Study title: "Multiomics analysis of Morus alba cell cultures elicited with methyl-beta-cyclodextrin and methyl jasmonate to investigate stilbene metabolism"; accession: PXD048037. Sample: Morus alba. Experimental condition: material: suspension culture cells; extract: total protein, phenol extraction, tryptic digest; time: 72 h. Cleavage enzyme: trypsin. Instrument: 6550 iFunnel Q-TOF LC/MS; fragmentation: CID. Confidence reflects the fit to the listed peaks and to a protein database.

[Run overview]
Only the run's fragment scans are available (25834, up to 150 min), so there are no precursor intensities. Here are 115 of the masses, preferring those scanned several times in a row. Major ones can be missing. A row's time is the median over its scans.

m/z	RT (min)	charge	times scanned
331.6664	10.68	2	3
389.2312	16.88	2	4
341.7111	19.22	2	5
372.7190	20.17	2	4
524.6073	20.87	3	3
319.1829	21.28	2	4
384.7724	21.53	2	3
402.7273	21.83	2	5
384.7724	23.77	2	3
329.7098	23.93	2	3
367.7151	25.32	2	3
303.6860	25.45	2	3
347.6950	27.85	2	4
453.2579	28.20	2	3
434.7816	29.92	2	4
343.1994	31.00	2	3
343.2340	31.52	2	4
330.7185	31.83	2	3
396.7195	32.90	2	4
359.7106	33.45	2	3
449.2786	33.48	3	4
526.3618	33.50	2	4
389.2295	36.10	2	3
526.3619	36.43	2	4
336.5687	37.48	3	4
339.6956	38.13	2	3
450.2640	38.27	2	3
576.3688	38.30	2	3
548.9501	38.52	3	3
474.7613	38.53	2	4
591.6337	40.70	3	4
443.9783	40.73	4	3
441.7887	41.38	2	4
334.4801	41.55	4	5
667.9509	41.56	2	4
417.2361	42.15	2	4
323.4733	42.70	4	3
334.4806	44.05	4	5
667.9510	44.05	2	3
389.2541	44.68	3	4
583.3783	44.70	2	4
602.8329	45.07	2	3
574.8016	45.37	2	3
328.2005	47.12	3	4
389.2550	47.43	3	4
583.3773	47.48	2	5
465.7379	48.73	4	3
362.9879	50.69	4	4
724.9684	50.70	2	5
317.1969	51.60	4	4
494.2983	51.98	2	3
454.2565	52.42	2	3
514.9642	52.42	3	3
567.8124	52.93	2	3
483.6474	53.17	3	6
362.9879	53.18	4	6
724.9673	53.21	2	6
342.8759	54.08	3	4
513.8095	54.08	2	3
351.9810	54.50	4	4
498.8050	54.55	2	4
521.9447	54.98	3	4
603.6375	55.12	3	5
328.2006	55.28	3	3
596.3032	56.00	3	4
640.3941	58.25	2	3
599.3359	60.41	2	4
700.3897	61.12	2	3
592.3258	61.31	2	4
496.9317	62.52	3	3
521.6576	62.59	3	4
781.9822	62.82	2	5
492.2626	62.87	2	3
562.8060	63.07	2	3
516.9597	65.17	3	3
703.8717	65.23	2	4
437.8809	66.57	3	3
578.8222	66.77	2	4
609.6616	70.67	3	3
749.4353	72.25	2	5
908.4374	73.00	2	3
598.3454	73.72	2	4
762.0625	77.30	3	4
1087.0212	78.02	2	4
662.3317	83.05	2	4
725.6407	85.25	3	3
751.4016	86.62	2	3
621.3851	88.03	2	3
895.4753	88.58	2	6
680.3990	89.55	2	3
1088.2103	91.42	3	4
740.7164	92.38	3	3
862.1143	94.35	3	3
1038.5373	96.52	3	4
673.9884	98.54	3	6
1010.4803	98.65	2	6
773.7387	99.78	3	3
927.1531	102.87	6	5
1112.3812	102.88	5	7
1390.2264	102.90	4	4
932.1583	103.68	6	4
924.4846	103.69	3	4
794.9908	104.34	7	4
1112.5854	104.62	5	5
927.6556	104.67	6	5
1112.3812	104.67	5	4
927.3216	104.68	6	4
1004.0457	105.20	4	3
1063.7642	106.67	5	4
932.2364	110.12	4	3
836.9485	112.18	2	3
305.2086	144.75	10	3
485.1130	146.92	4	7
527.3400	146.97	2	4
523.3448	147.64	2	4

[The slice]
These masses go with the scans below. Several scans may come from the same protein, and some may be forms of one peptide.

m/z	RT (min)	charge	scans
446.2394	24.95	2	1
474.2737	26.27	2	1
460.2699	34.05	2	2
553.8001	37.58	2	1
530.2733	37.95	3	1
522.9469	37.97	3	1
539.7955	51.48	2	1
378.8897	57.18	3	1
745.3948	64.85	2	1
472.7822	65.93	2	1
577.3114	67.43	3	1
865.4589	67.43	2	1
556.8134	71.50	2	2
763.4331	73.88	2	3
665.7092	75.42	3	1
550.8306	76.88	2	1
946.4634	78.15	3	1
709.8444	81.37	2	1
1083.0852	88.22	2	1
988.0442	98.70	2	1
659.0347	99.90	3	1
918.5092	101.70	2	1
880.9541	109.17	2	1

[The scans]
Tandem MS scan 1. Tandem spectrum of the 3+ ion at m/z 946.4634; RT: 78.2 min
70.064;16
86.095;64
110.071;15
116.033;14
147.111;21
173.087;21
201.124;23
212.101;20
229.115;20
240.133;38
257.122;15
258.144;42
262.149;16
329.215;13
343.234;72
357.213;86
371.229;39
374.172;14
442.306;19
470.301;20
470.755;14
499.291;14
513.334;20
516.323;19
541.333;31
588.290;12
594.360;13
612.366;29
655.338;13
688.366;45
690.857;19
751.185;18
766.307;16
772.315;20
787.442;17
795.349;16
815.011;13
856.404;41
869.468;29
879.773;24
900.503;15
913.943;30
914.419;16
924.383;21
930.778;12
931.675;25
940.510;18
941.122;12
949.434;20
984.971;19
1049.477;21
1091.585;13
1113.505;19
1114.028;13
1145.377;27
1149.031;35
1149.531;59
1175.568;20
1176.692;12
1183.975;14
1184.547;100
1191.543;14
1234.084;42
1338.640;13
Candidates, best first:
1) ISGLVAAQEAADPFEYC(cam)DIVTTTTHK - confident, 99%
Protein: Serine hydroxymethyltransferase (L484_026837, W9RUJ2, Morus notabilis)
Annotated peaks:
imm(P): 70.064
imm(L/I): 86.095
imm(H): 110.071
y1: 147.111
b2: 201.124
b3-H2O: 240.133
b3: 258.144
a4: 343.234
int. SGLV: 357.213
b4: 371.229
int. PFE: 374.172
a5: 442.306
b5: 470.301
b6: 541.333
y10^2: 588.290
b7-H2O: 594.360
b7: 612.366
y6: 688.366
y7: 787.442
y14^2: 856.404
b9: 869.468
y8: 900.503
b10: 940.510
y16^2: 949.434
y17^2: 984.971
y18^2: 1049.477
y19^2: 1113.505
y20^2: 1149.031
y20^2 M+1: 1149.531
y10: 1175.568
y21^2: 1184.547
y22^2: 1234.084
y11: 1338.640

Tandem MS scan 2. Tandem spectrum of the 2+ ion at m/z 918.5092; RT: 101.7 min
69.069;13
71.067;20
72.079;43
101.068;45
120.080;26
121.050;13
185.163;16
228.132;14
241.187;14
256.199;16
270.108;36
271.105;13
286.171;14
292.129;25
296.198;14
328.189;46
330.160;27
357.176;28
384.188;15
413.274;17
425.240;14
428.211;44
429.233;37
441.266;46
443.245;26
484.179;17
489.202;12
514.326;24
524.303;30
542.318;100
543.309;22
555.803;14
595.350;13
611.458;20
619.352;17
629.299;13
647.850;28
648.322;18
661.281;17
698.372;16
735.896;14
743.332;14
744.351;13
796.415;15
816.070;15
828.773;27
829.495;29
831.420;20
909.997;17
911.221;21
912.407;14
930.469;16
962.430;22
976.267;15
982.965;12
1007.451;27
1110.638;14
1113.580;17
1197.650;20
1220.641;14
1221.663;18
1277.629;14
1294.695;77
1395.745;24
Candidates, best first:
1) VIDITPSPSAFLTFVTK - probable, 90%
Protein: Putative quinone-oxidoreductase-like protein (L484_015814, W9RLQ1, Morus notabilis)
Annotated peaks:
imm(V): 72.079
imm(F): 120.080
a2: 185.163
b3: 328.189
a4: 413.274
b4: 441.266
int. IDIT: 443.245
b5-H2O: 524.303
b5: 542.318
y10^2: 555.803
y5: 595.350
y12^2: 647.850
y13^2: 698.372
precursor-NH3^2: 909.997
y10: 1110.638
y11: 1197.650
y12: 1294.695
y13: 1395.745

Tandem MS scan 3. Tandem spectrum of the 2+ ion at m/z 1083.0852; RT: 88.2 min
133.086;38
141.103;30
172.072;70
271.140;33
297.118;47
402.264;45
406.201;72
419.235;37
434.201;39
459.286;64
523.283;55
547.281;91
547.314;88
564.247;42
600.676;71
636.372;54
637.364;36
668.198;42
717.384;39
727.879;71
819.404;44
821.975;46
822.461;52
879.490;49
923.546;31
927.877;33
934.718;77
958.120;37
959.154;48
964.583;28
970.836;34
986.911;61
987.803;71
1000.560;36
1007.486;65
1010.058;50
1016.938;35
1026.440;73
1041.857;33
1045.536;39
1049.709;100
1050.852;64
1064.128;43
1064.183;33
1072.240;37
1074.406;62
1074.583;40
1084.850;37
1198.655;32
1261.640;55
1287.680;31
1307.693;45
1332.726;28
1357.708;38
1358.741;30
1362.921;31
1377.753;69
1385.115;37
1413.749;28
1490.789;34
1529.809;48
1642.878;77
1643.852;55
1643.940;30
Candidates, best first:
1) (pyro)-QANILITAASGGVGHYAVQLAK - probable, 90%
Protein: Putative quinone-oxidoreductase-like protein (L484_015814, W9RLQ1, Morus notabilis)
Annotated peaks:
b3: 297.118
y4: 459.286
b5: 523.283
b6: 636.372
b9: 879.490
precursor-NH3^2: 1074.583
y14: 1357.708
y16: 1529.809
y17: 1642.878

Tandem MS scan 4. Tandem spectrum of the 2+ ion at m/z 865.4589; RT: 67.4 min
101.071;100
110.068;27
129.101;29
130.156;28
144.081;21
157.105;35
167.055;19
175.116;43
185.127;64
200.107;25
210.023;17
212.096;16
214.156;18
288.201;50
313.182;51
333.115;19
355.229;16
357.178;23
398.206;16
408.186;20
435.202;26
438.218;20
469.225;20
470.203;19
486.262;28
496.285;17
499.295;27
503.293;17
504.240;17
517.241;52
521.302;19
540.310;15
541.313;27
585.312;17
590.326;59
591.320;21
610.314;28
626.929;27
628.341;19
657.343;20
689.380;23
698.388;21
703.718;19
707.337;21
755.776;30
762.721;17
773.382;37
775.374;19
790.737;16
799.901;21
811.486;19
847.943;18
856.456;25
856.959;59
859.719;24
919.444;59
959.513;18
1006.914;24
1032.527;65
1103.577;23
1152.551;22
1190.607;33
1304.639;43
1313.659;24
Candidates, best first:
1) IAQLNSAIDDVSSQLR - confident, 99%
Protein: Localized to the inner membrane of the chloroplast (L484_024832, W9QWH0, Morus notabilis)
Annotated peaks:
imm(Q): 101.071
y1: 175.116
b2: 185.127
y2: 288.201
b3: 313.182
y4-NH3: 486.262
y4: 503.293
b5: 540.310
y5: 590.326
b6-NH3: 610.314
b7: 698.388
y14^2: 773.382
y15-H2O^2: 799.901
precursor-H2O^2: 856.456
precursor-NH3^2: 856.959
y8: 919.444
y9: 1032.527
y10: 1103.577
y11: 1190.607
y12: 1304.639

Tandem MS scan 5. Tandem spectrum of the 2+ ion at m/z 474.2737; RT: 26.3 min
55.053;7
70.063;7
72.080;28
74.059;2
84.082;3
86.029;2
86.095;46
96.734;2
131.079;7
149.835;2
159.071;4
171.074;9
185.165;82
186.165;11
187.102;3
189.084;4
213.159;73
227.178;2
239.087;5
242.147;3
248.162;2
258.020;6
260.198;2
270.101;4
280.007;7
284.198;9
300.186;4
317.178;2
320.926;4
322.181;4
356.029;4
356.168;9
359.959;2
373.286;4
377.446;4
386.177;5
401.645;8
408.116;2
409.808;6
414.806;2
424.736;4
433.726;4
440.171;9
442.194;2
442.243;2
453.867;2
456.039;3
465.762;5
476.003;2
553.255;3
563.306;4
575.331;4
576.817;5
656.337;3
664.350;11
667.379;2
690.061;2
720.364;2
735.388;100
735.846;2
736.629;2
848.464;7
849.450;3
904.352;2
Candidates, best first:
1) VIATDTSLK - probable, 90%
Protein: Putative methyltransferase (L484_005230, W9R8K0, Morus notabilis)
Annotated peaks:
imm(V): 72.080
imm(T): 74.059
imm(K-NH3): 84.082
imm(L/I): 86.095
a2: 185.165
b2: 213.159
y2: 260.198
b3: 284.198
y8^2: 424.736
precursor-NH3^2: 465.762
y5: 563.306
y6: 664.350
y7: 735.388
y8: 848.464

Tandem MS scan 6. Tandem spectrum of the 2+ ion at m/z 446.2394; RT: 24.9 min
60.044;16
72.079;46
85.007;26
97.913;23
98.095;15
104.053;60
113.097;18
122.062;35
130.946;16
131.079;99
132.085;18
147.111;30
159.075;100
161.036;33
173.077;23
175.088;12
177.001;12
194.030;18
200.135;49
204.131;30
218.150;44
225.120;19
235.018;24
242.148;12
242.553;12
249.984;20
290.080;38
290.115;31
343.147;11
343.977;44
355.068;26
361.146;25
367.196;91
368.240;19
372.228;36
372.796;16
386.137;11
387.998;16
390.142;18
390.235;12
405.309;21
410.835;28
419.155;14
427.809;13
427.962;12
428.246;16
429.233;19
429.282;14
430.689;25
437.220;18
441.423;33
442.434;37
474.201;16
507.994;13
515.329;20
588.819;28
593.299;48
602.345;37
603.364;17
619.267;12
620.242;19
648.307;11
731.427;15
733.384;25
Candidates, best first:
1) SAMSSPLAK - likely, 80%
Protein: NifU-like protein 4 (L484_018328, W9QGE4, Morus notabilis), if the peptide is right
Annotated peaks:
a1: 60.044
imm(M): 104.053
a2: 131.079
y1: 147.111
b2: 159.075
y2: 218.150
b3: 290.115
y7^2: 367.196
precursor-H2O^2: 437.220
y6: 602.345
y7: 733.384

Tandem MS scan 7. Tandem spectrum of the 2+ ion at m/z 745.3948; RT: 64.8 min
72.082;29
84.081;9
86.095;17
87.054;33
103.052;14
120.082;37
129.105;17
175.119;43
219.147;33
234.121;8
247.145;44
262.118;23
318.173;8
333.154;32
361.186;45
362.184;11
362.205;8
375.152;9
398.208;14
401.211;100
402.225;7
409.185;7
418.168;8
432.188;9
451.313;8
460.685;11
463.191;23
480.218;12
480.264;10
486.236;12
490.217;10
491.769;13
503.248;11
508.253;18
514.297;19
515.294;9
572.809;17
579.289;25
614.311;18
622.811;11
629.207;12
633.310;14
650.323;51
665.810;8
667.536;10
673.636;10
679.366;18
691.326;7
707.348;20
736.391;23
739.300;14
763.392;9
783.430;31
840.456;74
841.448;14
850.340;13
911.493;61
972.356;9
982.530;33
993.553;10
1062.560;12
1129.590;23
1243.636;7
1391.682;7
Candidates, best first:
1) VFNFAAGPATLPER - confident, 99%
Protein: Phosphoserine aminotransferase (L484_026578, W9SMR2, Morus notabilis)
Annotated peaks:
imm(V): 72.082
imm(L/I): 86.095
imm(N): 87.054
imm(F): 120.082
y1: 175.119
a2: 219.147
int. FN-CO: 234.121
b2: 247.145
int. FN: 262.118
int. NFA: 333.154
b3: 361.186
y3: 401.211
int. FNF: 409.185
y10^2: 491.769
b4: 508.253
y4: 514.297
b5: 579.289
b6-NH3: 633.310
b6: 650.323
b7: 707.348
precursor-H2O^2: 736.391
y7: 783.430
y8: 840.456
y9: 911.493
y10: 982.530
y11: 1129.590
y12: 1243.636

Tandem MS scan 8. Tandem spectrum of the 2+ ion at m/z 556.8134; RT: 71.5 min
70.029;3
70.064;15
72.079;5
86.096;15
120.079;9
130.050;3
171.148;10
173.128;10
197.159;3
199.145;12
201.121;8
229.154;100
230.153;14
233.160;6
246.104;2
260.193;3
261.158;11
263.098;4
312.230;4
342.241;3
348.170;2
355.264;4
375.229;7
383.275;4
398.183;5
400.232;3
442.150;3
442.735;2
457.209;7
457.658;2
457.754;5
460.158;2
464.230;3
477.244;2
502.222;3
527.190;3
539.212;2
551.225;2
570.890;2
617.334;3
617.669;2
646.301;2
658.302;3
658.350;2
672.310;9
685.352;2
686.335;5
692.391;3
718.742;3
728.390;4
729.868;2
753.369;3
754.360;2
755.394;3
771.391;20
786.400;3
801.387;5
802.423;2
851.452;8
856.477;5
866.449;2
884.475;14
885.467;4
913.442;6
Candidates, best first: no reliable match

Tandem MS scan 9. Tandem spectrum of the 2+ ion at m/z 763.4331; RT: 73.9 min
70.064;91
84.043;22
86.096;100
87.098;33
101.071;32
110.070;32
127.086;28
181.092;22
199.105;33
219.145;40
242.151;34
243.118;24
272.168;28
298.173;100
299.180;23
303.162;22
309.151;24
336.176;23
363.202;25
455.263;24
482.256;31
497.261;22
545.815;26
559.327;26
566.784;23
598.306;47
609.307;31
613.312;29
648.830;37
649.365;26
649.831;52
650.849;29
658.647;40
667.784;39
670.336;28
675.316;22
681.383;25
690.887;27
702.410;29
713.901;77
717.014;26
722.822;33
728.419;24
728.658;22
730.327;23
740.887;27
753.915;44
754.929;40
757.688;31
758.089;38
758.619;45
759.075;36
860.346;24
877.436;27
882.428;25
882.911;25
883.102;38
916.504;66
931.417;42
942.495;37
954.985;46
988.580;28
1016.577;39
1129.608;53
Candidates, best first: no reliable match

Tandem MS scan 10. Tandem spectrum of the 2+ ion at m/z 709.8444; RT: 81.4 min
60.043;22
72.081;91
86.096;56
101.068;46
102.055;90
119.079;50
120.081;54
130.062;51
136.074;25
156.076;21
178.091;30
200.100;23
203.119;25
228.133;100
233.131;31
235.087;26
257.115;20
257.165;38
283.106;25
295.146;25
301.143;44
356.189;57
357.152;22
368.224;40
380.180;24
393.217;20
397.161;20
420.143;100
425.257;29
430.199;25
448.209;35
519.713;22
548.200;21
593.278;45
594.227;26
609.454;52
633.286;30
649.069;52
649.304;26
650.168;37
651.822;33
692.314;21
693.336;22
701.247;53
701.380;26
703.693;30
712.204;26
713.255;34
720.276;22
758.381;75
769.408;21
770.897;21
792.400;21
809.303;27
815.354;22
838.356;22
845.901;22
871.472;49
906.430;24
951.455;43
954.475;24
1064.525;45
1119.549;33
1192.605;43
Candidates, best first:
1) (fo)-DFEQIGEFLHR - likely, 75%
Protein: Serine hydroxymethyltransferase (L484_026837, W9RUJ2, Morus notabilis), if the peptide is right
Annotated peaks:
imm(L/I): 86.096
imm(E): 102.055
imm(F): 120.081
y2-NH3: 295.146
b3: 420.143
y3: 425.257
b4: 548.200
y5: 701.380
y6: 758.381
y7: 871.472

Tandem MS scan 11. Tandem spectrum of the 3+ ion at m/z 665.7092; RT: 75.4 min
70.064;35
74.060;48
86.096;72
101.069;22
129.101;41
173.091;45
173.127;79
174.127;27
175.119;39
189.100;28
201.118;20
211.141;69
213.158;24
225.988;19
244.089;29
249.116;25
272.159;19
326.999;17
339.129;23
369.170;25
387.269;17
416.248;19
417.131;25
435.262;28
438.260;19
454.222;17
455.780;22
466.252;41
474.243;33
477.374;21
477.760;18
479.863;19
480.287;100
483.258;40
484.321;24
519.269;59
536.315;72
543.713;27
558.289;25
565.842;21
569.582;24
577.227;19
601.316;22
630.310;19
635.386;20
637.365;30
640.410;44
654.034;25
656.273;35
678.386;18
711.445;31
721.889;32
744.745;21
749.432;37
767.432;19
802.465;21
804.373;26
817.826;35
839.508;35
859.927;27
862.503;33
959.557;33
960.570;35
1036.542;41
Candidates, best first:
1) LIHLNSATDAPLNVTFIR - probable, 90%
Protein: 50S ribosomal protein L25 (L484_005180, W9QX27, Morus notabilis)
Annotated peaks:
imm(P): 70.064
imm(T): 74.060
imm(L/I): 86.096
y1: 175.119
b9-H2O^2: 474.243
y8^2: 480.287
b9^2: 483.258
y4: 536.315
b11-H2O^2: 558.289
y5: 635.386
b6: 678.386
b14-NH3^2: 721.889
b7: 749.432
y7: 862.503
y8: 959.557
b10: 1036.542

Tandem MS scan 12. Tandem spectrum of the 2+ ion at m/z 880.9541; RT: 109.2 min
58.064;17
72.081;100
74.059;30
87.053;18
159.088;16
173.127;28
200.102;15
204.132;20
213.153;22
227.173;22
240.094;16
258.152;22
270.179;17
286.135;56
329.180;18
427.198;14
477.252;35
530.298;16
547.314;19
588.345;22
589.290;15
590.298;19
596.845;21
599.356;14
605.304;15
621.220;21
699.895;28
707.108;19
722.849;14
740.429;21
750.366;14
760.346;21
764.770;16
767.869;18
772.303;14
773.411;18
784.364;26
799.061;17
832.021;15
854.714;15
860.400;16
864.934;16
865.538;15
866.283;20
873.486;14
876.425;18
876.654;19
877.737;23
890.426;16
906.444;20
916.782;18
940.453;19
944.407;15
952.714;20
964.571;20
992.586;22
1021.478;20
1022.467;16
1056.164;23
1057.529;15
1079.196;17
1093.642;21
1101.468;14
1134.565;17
Candidates, best first:
1) ILWDVIMDAVQWSGK - confident, 99%
Protein: Basic leucine zipper and W2 domain-containing protein 2 (L484_015141, W9S725, Morus notabilis)
Annotated peaks:
imm(V): 72.081
y2: 204.132
b2: 227.173
y4: 477.252
y5: 605.304
b6: 740.429
y13^2: 767.869
y8: 890.426
y9: 1021.478
b9: 1057.529
y10: 1134.565

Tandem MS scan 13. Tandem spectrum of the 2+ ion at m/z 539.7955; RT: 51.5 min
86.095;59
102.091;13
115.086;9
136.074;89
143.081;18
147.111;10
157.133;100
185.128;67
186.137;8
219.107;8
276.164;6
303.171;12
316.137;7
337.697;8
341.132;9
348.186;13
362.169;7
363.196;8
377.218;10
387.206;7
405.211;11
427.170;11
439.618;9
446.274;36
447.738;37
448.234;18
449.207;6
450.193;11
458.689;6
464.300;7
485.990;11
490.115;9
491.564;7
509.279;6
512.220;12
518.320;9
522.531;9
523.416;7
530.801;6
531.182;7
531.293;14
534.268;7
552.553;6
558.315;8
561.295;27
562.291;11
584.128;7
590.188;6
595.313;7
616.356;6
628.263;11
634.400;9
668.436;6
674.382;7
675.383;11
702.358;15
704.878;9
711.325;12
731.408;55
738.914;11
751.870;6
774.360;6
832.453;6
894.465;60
Candidates, best first:
1) ALYGIDGITR - probable, 90%
Protein: NifU-like protein 4 (L484_018328, W9QGE4, Morus notabilis)
Annotated peaks:
imm(L/I): 86.095
imm(Y): 136.074
a2: 157.133
b2: 185.128
y2: 276.164
y6^2: 337.697
b3: 348.186
a4: 377.218
b4-H2O: 387.206
b4: 405.211
y4: 446.274
y8^2: 447.738
precursor-H2O^2: 530.801
precursor-NH3^2: 531.293
y5: 561.295
y6: 674.382
y7: 731.408
y8: 894.465

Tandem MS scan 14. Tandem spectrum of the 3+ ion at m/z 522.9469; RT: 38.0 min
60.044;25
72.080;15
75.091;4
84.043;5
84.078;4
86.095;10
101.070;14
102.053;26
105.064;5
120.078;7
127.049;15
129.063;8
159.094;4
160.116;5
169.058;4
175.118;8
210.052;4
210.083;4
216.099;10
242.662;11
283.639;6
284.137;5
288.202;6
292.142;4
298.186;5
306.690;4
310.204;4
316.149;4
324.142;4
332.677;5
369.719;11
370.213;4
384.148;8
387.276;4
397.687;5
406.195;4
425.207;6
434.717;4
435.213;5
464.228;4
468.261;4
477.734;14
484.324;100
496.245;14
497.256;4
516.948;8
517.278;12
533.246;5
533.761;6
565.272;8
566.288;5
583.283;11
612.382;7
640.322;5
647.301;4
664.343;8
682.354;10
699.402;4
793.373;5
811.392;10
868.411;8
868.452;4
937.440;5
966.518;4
Candidates, best first:
1) APNNVSVEGSQPVIR - confident, 99%
Protein: Stilbene synthase 10 (STS10, A0A1B2LQT6, Morus notabilis)
Annotated peaks:
imm(S): 60.044
imm(V): 72.080
imm(E-H2O): 84.043
imm(L/I): 86.095
imm(Q): 101.070
imm(E): 102.053
y1: 175.118
int. SQ: 216.099
y4^2: 242.662
y2: 288.202
y5-NH3^2: 298.186
y5^2: 306.690
int. SVE: 316.149
y7-H2O^2: 369.719
y7-NH3^2: 370.213
y3: 387.276
y4: 484.324
b5: 496.245
precursor-H2O^3: 516.948
precursor-NH3^3: 517.278
b6-H2O: 565.272
b6: 583.283
y5: 612.382
b7-H2O: 664.343
b7: 682.354
y6: 699.402
b8-H2O: 793.373
b8: 811.392
b9: 868.411
y8-NH3: 868.452
b10-H2O: 937.440
y9-H2O: 966.518

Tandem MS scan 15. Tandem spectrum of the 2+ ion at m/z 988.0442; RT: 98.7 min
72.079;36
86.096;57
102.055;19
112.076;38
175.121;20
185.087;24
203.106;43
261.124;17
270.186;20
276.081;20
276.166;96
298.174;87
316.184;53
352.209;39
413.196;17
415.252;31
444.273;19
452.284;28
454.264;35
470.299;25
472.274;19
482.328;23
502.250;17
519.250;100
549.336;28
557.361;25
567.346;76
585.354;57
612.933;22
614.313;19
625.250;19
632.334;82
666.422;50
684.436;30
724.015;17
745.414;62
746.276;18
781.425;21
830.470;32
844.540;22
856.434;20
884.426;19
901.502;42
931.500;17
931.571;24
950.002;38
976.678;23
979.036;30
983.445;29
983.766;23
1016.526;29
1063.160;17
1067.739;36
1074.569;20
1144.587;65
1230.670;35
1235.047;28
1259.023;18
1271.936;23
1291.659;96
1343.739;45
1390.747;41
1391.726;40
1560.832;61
Candidates, best first:
1) TTIVGLVFQDGVILGADTR - confident, 99%
Protein: Proteasome subunit beta (L484_017699, W9SWZ3, Morus notabilis)
Annotated peaks:
imm(V): 72.079
imm(L/I): 86.096
y1: 175.121
b2: 203.106
y2: 276.166
b3-H2O: 298.174
b3: 316.184
b4: 415.252
b5-H2O: 454.264
b5: 472.274
y5: 519.250
a6: 557.361
b6-H2O: 567.346
b6: 585.354
y6: 632.334
b7-H2O: 666.422
b7: 684.436
y7: 745.414
y16^2: 830.470
y9: 901.502
precursor-H2O^2: 979.036
y10: 1016.526
b10: 1074.569
y11: 1144.587
b12: 1230.670
y12: 1291.659
b13: 1343.739
y13: 1390.747
y15: 1560.832

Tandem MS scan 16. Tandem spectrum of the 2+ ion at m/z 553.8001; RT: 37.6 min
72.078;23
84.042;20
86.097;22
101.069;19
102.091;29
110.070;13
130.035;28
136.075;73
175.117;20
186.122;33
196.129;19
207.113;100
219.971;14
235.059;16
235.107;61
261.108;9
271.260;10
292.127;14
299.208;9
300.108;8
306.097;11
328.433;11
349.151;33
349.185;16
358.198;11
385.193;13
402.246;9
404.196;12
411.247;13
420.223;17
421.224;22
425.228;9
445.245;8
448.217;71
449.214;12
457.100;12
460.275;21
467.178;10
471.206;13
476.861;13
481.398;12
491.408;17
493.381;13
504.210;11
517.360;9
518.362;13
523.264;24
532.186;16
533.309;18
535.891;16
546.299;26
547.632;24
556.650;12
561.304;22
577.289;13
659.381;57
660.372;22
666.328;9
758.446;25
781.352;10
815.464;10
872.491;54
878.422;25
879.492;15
Candidates, best first:
1) AYGGVLSGGAVR - confident, 99%
Protein: 60S ribosomal protein L34 (L484_005014, W9RRS6, Morus notabilis)
Annotated peaks:
imm(V): 72.078
imm(L/I): 86.097
imm(Y): 136.075
y1: 175.117
a2: 207.113
b2: 235.107
b3: 292.127
b4: 349.151
y4: 402.246
a5: 420.223
b5: 448.217
a6: 533.309
y6: 546.299
b6: 561.304
y7: 659.381
y8: 758.446
y9: 815.464
y10: 872.491

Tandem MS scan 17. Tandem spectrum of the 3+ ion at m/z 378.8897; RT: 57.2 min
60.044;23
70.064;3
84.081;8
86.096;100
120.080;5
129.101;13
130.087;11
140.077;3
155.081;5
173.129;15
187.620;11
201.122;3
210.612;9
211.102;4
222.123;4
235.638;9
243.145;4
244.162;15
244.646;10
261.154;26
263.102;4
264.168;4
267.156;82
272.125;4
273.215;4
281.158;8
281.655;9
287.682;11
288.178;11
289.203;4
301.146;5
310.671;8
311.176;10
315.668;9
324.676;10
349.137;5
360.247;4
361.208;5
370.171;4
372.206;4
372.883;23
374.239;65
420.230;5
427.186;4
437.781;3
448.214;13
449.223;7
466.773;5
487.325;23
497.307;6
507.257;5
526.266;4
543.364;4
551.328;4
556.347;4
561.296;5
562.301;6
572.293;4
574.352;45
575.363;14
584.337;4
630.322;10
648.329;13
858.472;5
Candidates, best first:
1) GKDFLSIINK - confident, 99%
Protein: Phosphoserine aminotransferase (L484_026578, W9SMR2, Morus notabilis)
Annotated peaks:
imm(S): 60.044
imm(K-NH3): 84.081
imm(L/I): 86.096
imm(F): 120.080
y1-H2O: 129.101
y1-NH3: 130.087
int. LS-CO: 173.129
y3^2: 187.620
int. LS: 201.122
y2-H2O: 243.145
y4^2: 244.162
y2: 261.154
int. DF: 263.102
b5^2: 281.158
y5^2: 287.682
b3: 301.146
b6-H2O^2: 315.668
b6^2: 324.676
b7-H2O^2: 372.206
precursor-H2O^3: 372.883
y3: 374.239
b4: 448.214
y4: 487.325
y5-H2O: 556.347
b5: 561.296
y5: 574.352
b6-H2O: 630.322
b6: 648.329

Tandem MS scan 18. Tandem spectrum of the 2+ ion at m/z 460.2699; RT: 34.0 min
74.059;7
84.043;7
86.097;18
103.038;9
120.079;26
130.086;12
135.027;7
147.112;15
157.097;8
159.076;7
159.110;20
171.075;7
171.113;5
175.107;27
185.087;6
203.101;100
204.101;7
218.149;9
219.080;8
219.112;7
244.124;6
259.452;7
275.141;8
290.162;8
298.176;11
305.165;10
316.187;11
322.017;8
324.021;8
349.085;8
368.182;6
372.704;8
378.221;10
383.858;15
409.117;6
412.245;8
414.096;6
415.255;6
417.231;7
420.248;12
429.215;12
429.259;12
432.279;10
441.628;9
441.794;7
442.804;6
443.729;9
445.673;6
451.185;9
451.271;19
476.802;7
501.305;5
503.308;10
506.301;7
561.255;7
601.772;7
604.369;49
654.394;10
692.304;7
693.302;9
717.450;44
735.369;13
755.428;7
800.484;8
Candidates, best first: no peptide assigned

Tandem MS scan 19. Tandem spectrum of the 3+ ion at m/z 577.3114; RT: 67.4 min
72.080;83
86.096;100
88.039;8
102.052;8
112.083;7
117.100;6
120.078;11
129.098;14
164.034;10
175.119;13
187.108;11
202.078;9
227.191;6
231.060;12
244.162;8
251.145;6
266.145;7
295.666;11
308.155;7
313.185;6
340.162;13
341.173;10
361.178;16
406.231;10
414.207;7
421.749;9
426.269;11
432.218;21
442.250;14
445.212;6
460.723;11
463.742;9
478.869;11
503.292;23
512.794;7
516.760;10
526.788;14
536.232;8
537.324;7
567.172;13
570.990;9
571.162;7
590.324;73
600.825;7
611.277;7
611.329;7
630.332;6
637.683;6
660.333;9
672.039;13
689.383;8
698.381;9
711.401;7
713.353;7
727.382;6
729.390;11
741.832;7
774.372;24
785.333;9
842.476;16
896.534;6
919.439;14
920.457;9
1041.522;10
Same neutral mass as scan 4, at another charge and at about the same time. Shared peaks include that scan's b3, b7, y1, y4, y5 and y8.
Candidates, best first:
1) IAQLNSAIDDVSSQLR - confident, 99%
Protein: Localized to the inner membrane of the chloroplast (L484_024832, W9QWH0, Morus notabilis)
Annotated peaks:
imm(V): 72.080
imm(L/I): 86.096
imm(D): 88.039
y1: 175.119
int. VS: 187.108
int. DD: 231.060
y5^2: 295.666
b3: 313.185
b4: 426.269
y4: 503.292
y9^2: 516.760
y5: 590.324
y6: 689.383
b7: 698.381
y8: 919.439
b10: 1041.522
Another precursor seems to contribute: KIC(cam)DLVLINEVAGER, charge 3, m/z 576.98; its peaks: y4 432.218, y6 660.333, b6 729.390, y7 774.372, b7 842.476

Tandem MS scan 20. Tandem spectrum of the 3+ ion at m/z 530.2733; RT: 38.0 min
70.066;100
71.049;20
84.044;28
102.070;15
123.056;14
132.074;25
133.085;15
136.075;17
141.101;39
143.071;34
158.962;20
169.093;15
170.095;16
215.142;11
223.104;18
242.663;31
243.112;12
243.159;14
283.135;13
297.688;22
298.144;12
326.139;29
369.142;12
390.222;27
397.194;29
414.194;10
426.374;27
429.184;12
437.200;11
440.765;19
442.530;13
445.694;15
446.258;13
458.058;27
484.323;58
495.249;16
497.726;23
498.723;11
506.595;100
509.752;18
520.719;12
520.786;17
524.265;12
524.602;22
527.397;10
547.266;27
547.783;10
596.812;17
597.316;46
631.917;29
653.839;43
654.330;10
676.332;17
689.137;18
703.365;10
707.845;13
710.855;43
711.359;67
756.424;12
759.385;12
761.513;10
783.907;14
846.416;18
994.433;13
Candidates, best first:
1) APNNVSVEGSQPVIR plus a sodium ion in place of a proton (+21.982 Da), site not determined - unlikely, 30%
Protein: Stilbene synthase 10 (STS10, A0A1B2LQT6, Morus notabilis), if the peptide is right
Annotated peaks:
imm(P): 70.066
imm(Q-NH3): 84.044
a2: 141.101
b2: 169.093
y4^2: 242.663
b3: 283.135
int. VSVE(na): 437.200
y4: 484.323
y9-NH3^2: 495.249
precursor-H2O^3: 524.265
precursor-NH3^3: 524.602
y11^2: 596.812
y12^2: 653.839
y13^2: 710.855
y13^2 M+1: 711.359
y7: 756.424
y14^2: 759.385

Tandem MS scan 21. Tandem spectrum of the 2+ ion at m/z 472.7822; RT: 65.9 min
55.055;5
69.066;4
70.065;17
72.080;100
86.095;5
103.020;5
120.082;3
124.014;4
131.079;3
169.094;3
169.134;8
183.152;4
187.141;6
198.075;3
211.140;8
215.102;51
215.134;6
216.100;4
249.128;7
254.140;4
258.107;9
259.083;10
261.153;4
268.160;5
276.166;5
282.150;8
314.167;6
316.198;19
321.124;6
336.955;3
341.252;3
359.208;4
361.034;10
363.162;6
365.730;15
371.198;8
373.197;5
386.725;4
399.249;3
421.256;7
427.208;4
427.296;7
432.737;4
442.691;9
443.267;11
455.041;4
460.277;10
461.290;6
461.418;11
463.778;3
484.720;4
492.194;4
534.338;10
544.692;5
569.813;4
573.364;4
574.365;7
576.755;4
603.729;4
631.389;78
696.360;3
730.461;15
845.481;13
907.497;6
Candidates, best first:
1) VDVPLVFR - confident, 99%
Protein: 50S ribosomal protein L25 (L484_005180, W9QX27, Morus notabilis)
Annotated peaks:
imm(P): 70.065
imm(V): 72.080
imm(L/I): 86.095
imm(F): 120.082
b2: 215.102
b3: 314.167
y5^2: 316.198
y6^2: 365.730
y3: 421.256
precursor-H2O^2: 463.778
y4: 534.338
y5: 631.389
y6: 730.461
y7: 845.481

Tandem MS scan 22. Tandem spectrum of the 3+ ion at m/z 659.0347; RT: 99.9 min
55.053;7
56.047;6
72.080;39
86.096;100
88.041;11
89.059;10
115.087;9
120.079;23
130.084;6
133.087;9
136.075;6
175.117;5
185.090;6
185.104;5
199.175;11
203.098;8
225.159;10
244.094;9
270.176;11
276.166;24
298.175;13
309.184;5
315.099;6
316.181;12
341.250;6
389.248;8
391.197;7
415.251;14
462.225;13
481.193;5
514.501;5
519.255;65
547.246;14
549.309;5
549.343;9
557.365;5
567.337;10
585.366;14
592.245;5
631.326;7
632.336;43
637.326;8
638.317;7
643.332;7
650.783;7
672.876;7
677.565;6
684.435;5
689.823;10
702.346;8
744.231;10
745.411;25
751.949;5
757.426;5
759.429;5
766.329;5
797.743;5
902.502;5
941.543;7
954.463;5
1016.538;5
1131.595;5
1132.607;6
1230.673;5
The same neutral mass as scan 15, in a different charge state. Recurring here: that scan's b7, b12, y1, y2, y5, y6, y7 and y10.
Candidates, best first:
1) TTIVGLVFQDGVILGADTR - confident, 99%
Protein: Proteasome subunit beta (L484_017699, W9SWZ3, Morus notabilis)
Annotated peaks:
imm(V): 72.080
imm(L/I): 86.096
imm(F): 120.079
y1: 175.117
b2-H2O: 185.090
int. QD: 244.094
y2: 276.166
b3-H2O: 298.175
b3: 316.181
y3: 391.197
b4: 415.251
y4: 462.225
y5: 519.255
a6: 557.365
b6: 585.366
y6: 632.336
y12-H2O^2: 637.326
b7: 684.435
y7: 745.411
b9-H2O: 941.543
y10: 1016.538
b11: 1131.595
b11 M+1: 1132.607
b12: 1230.673

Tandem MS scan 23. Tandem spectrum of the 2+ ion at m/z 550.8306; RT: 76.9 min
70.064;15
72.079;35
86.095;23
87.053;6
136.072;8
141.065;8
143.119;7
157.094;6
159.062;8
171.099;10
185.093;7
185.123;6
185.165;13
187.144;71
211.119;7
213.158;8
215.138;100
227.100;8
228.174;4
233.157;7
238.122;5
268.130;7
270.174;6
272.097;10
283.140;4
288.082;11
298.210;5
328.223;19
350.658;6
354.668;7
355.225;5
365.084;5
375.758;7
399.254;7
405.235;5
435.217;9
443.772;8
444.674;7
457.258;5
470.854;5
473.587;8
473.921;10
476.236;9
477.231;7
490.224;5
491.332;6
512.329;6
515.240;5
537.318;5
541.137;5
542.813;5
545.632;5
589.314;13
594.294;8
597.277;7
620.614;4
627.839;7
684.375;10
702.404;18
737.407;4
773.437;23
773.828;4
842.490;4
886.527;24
Candidates, best first:
1) TLLALIEEAK - confident, 98%
Protein: Small ribosomal subunit protein mS35 mitochondrial conserved domain-containing protein (L484_013264, W9S469, Morus notabilis)
Annotated peaks:
imm(L/I): 86.095
a2: 187.144
b2: 215.138
int. LLA: 298.210
b3: 328.223
b4: 399.254
y8^2: 443.772
y4: 476.236
y5: 589.314
y6: 702.404
y7: 773.437
y8: 886.527

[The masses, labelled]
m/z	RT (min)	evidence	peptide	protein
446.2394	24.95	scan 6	SAMSSPLAK (uncertain)	NifU-like protein 4 (W9QGE4), if the peptide is right
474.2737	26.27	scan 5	VIATDTSLK	Putative methyltransferase (W9R8K0)
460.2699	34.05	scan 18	not assigned	-
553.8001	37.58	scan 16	AYGGVLSGGAVR	60S ribosomal protein L34 (W9RRS6)
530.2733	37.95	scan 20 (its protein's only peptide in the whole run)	APNNVSVEGSQPVIR and a sodium ion in place of a proton (+21.982 Da), position not fixed by the fragments (only a guess)	STS10, if the peptide is right (rests on one peptide)
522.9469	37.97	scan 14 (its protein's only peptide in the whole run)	APNNVSVEGSQPVIR	STS10 (rests on one peptide)
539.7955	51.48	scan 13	ALYGIDGITR	NifU-like protein 4 (W9QGE4)
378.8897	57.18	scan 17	GKDFLSIINK	Phosphoserine aminotransferase (W9SMR2)
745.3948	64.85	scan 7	VFNFAAGPATLPER	Phosphoserine aminotransferase (W9SMR2)
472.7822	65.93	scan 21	VDVPLVFR	50S ribosomal protein L25 (W9QX27)
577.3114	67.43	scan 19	IAQLNSAIDDVSSQLR	Localized to the inner membrane of the chloroplast (W9QWH0)
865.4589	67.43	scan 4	IAQLNSAIDDVSSQLR	Localized to the inner membrane of the chloroplast (W9QWH0)
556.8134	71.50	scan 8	not assigned	-
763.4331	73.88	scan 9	not assigned	-
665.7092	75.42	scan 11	LIHLNSATDAPLNVTFIR	50S ribosomal protein L25 (W9QX27)
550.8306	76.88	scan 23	TLLALIEEAK	Small ribosomal subunit protein mS35 mitochondrial conserved domain-containing protein (W9S469)
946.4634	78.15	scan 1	ISGLVAAQEAADPFEYC(cam)DIVTTTTHK	Serine hydroxymethyltransferase (W9RUJ2)
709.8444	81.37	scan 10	(fo)-DFEQIGEFLHR (uncertain)	Serine hydroxymethyltransferase (W9RUJ2), if the peptide is right
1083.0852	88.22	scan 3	(pyro)-QANILITAASGGVGHYAVQLAK	Putative quinone-oxidoreductase-like protein (W9RLQ1)
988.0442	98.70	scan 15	TTIVGLVFQDGVILGADTR	Proteasome subunit beta (W9SWZ3)
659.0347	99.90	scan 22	TTIVGLVFQDGVILGADTR	Proteasome subunit beta (W9SWZ3)
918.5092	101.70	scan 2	VIDITPSPSAFLTFVTK	Putative quinone-oxidoreductase-like protein (W9RLQ1)
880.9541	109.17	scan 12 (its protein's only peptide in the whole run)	ILWDVIMDAVQWSGK	Basic leucine zipper and W2 domain-containing protein 2 (W9S725) (rests on one peptide)

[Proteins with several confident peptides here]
- Scans 2 and 3: 2 peptides of Putative quinone-oxidoreductase-like protein (L484_015814, W9RLQ1, Morus notabilis). These scans cover residues 162-183 and 253-269 of its 335 residues.
- Scans 7 and 17: 2 peptides of Phosphoserine aminotransferase (L484_026578, W9SMR2, Morus notabilis). These scans cover residues 65-78 and 104-113 of its 422 residues.
- Scans 11 and 21: 2 peptides of 50S ribosomal protein L25 (L484_005180, W9QX27, Morus notabilis). These scans cover residues 153-170 and 179-186 of its 269 residues.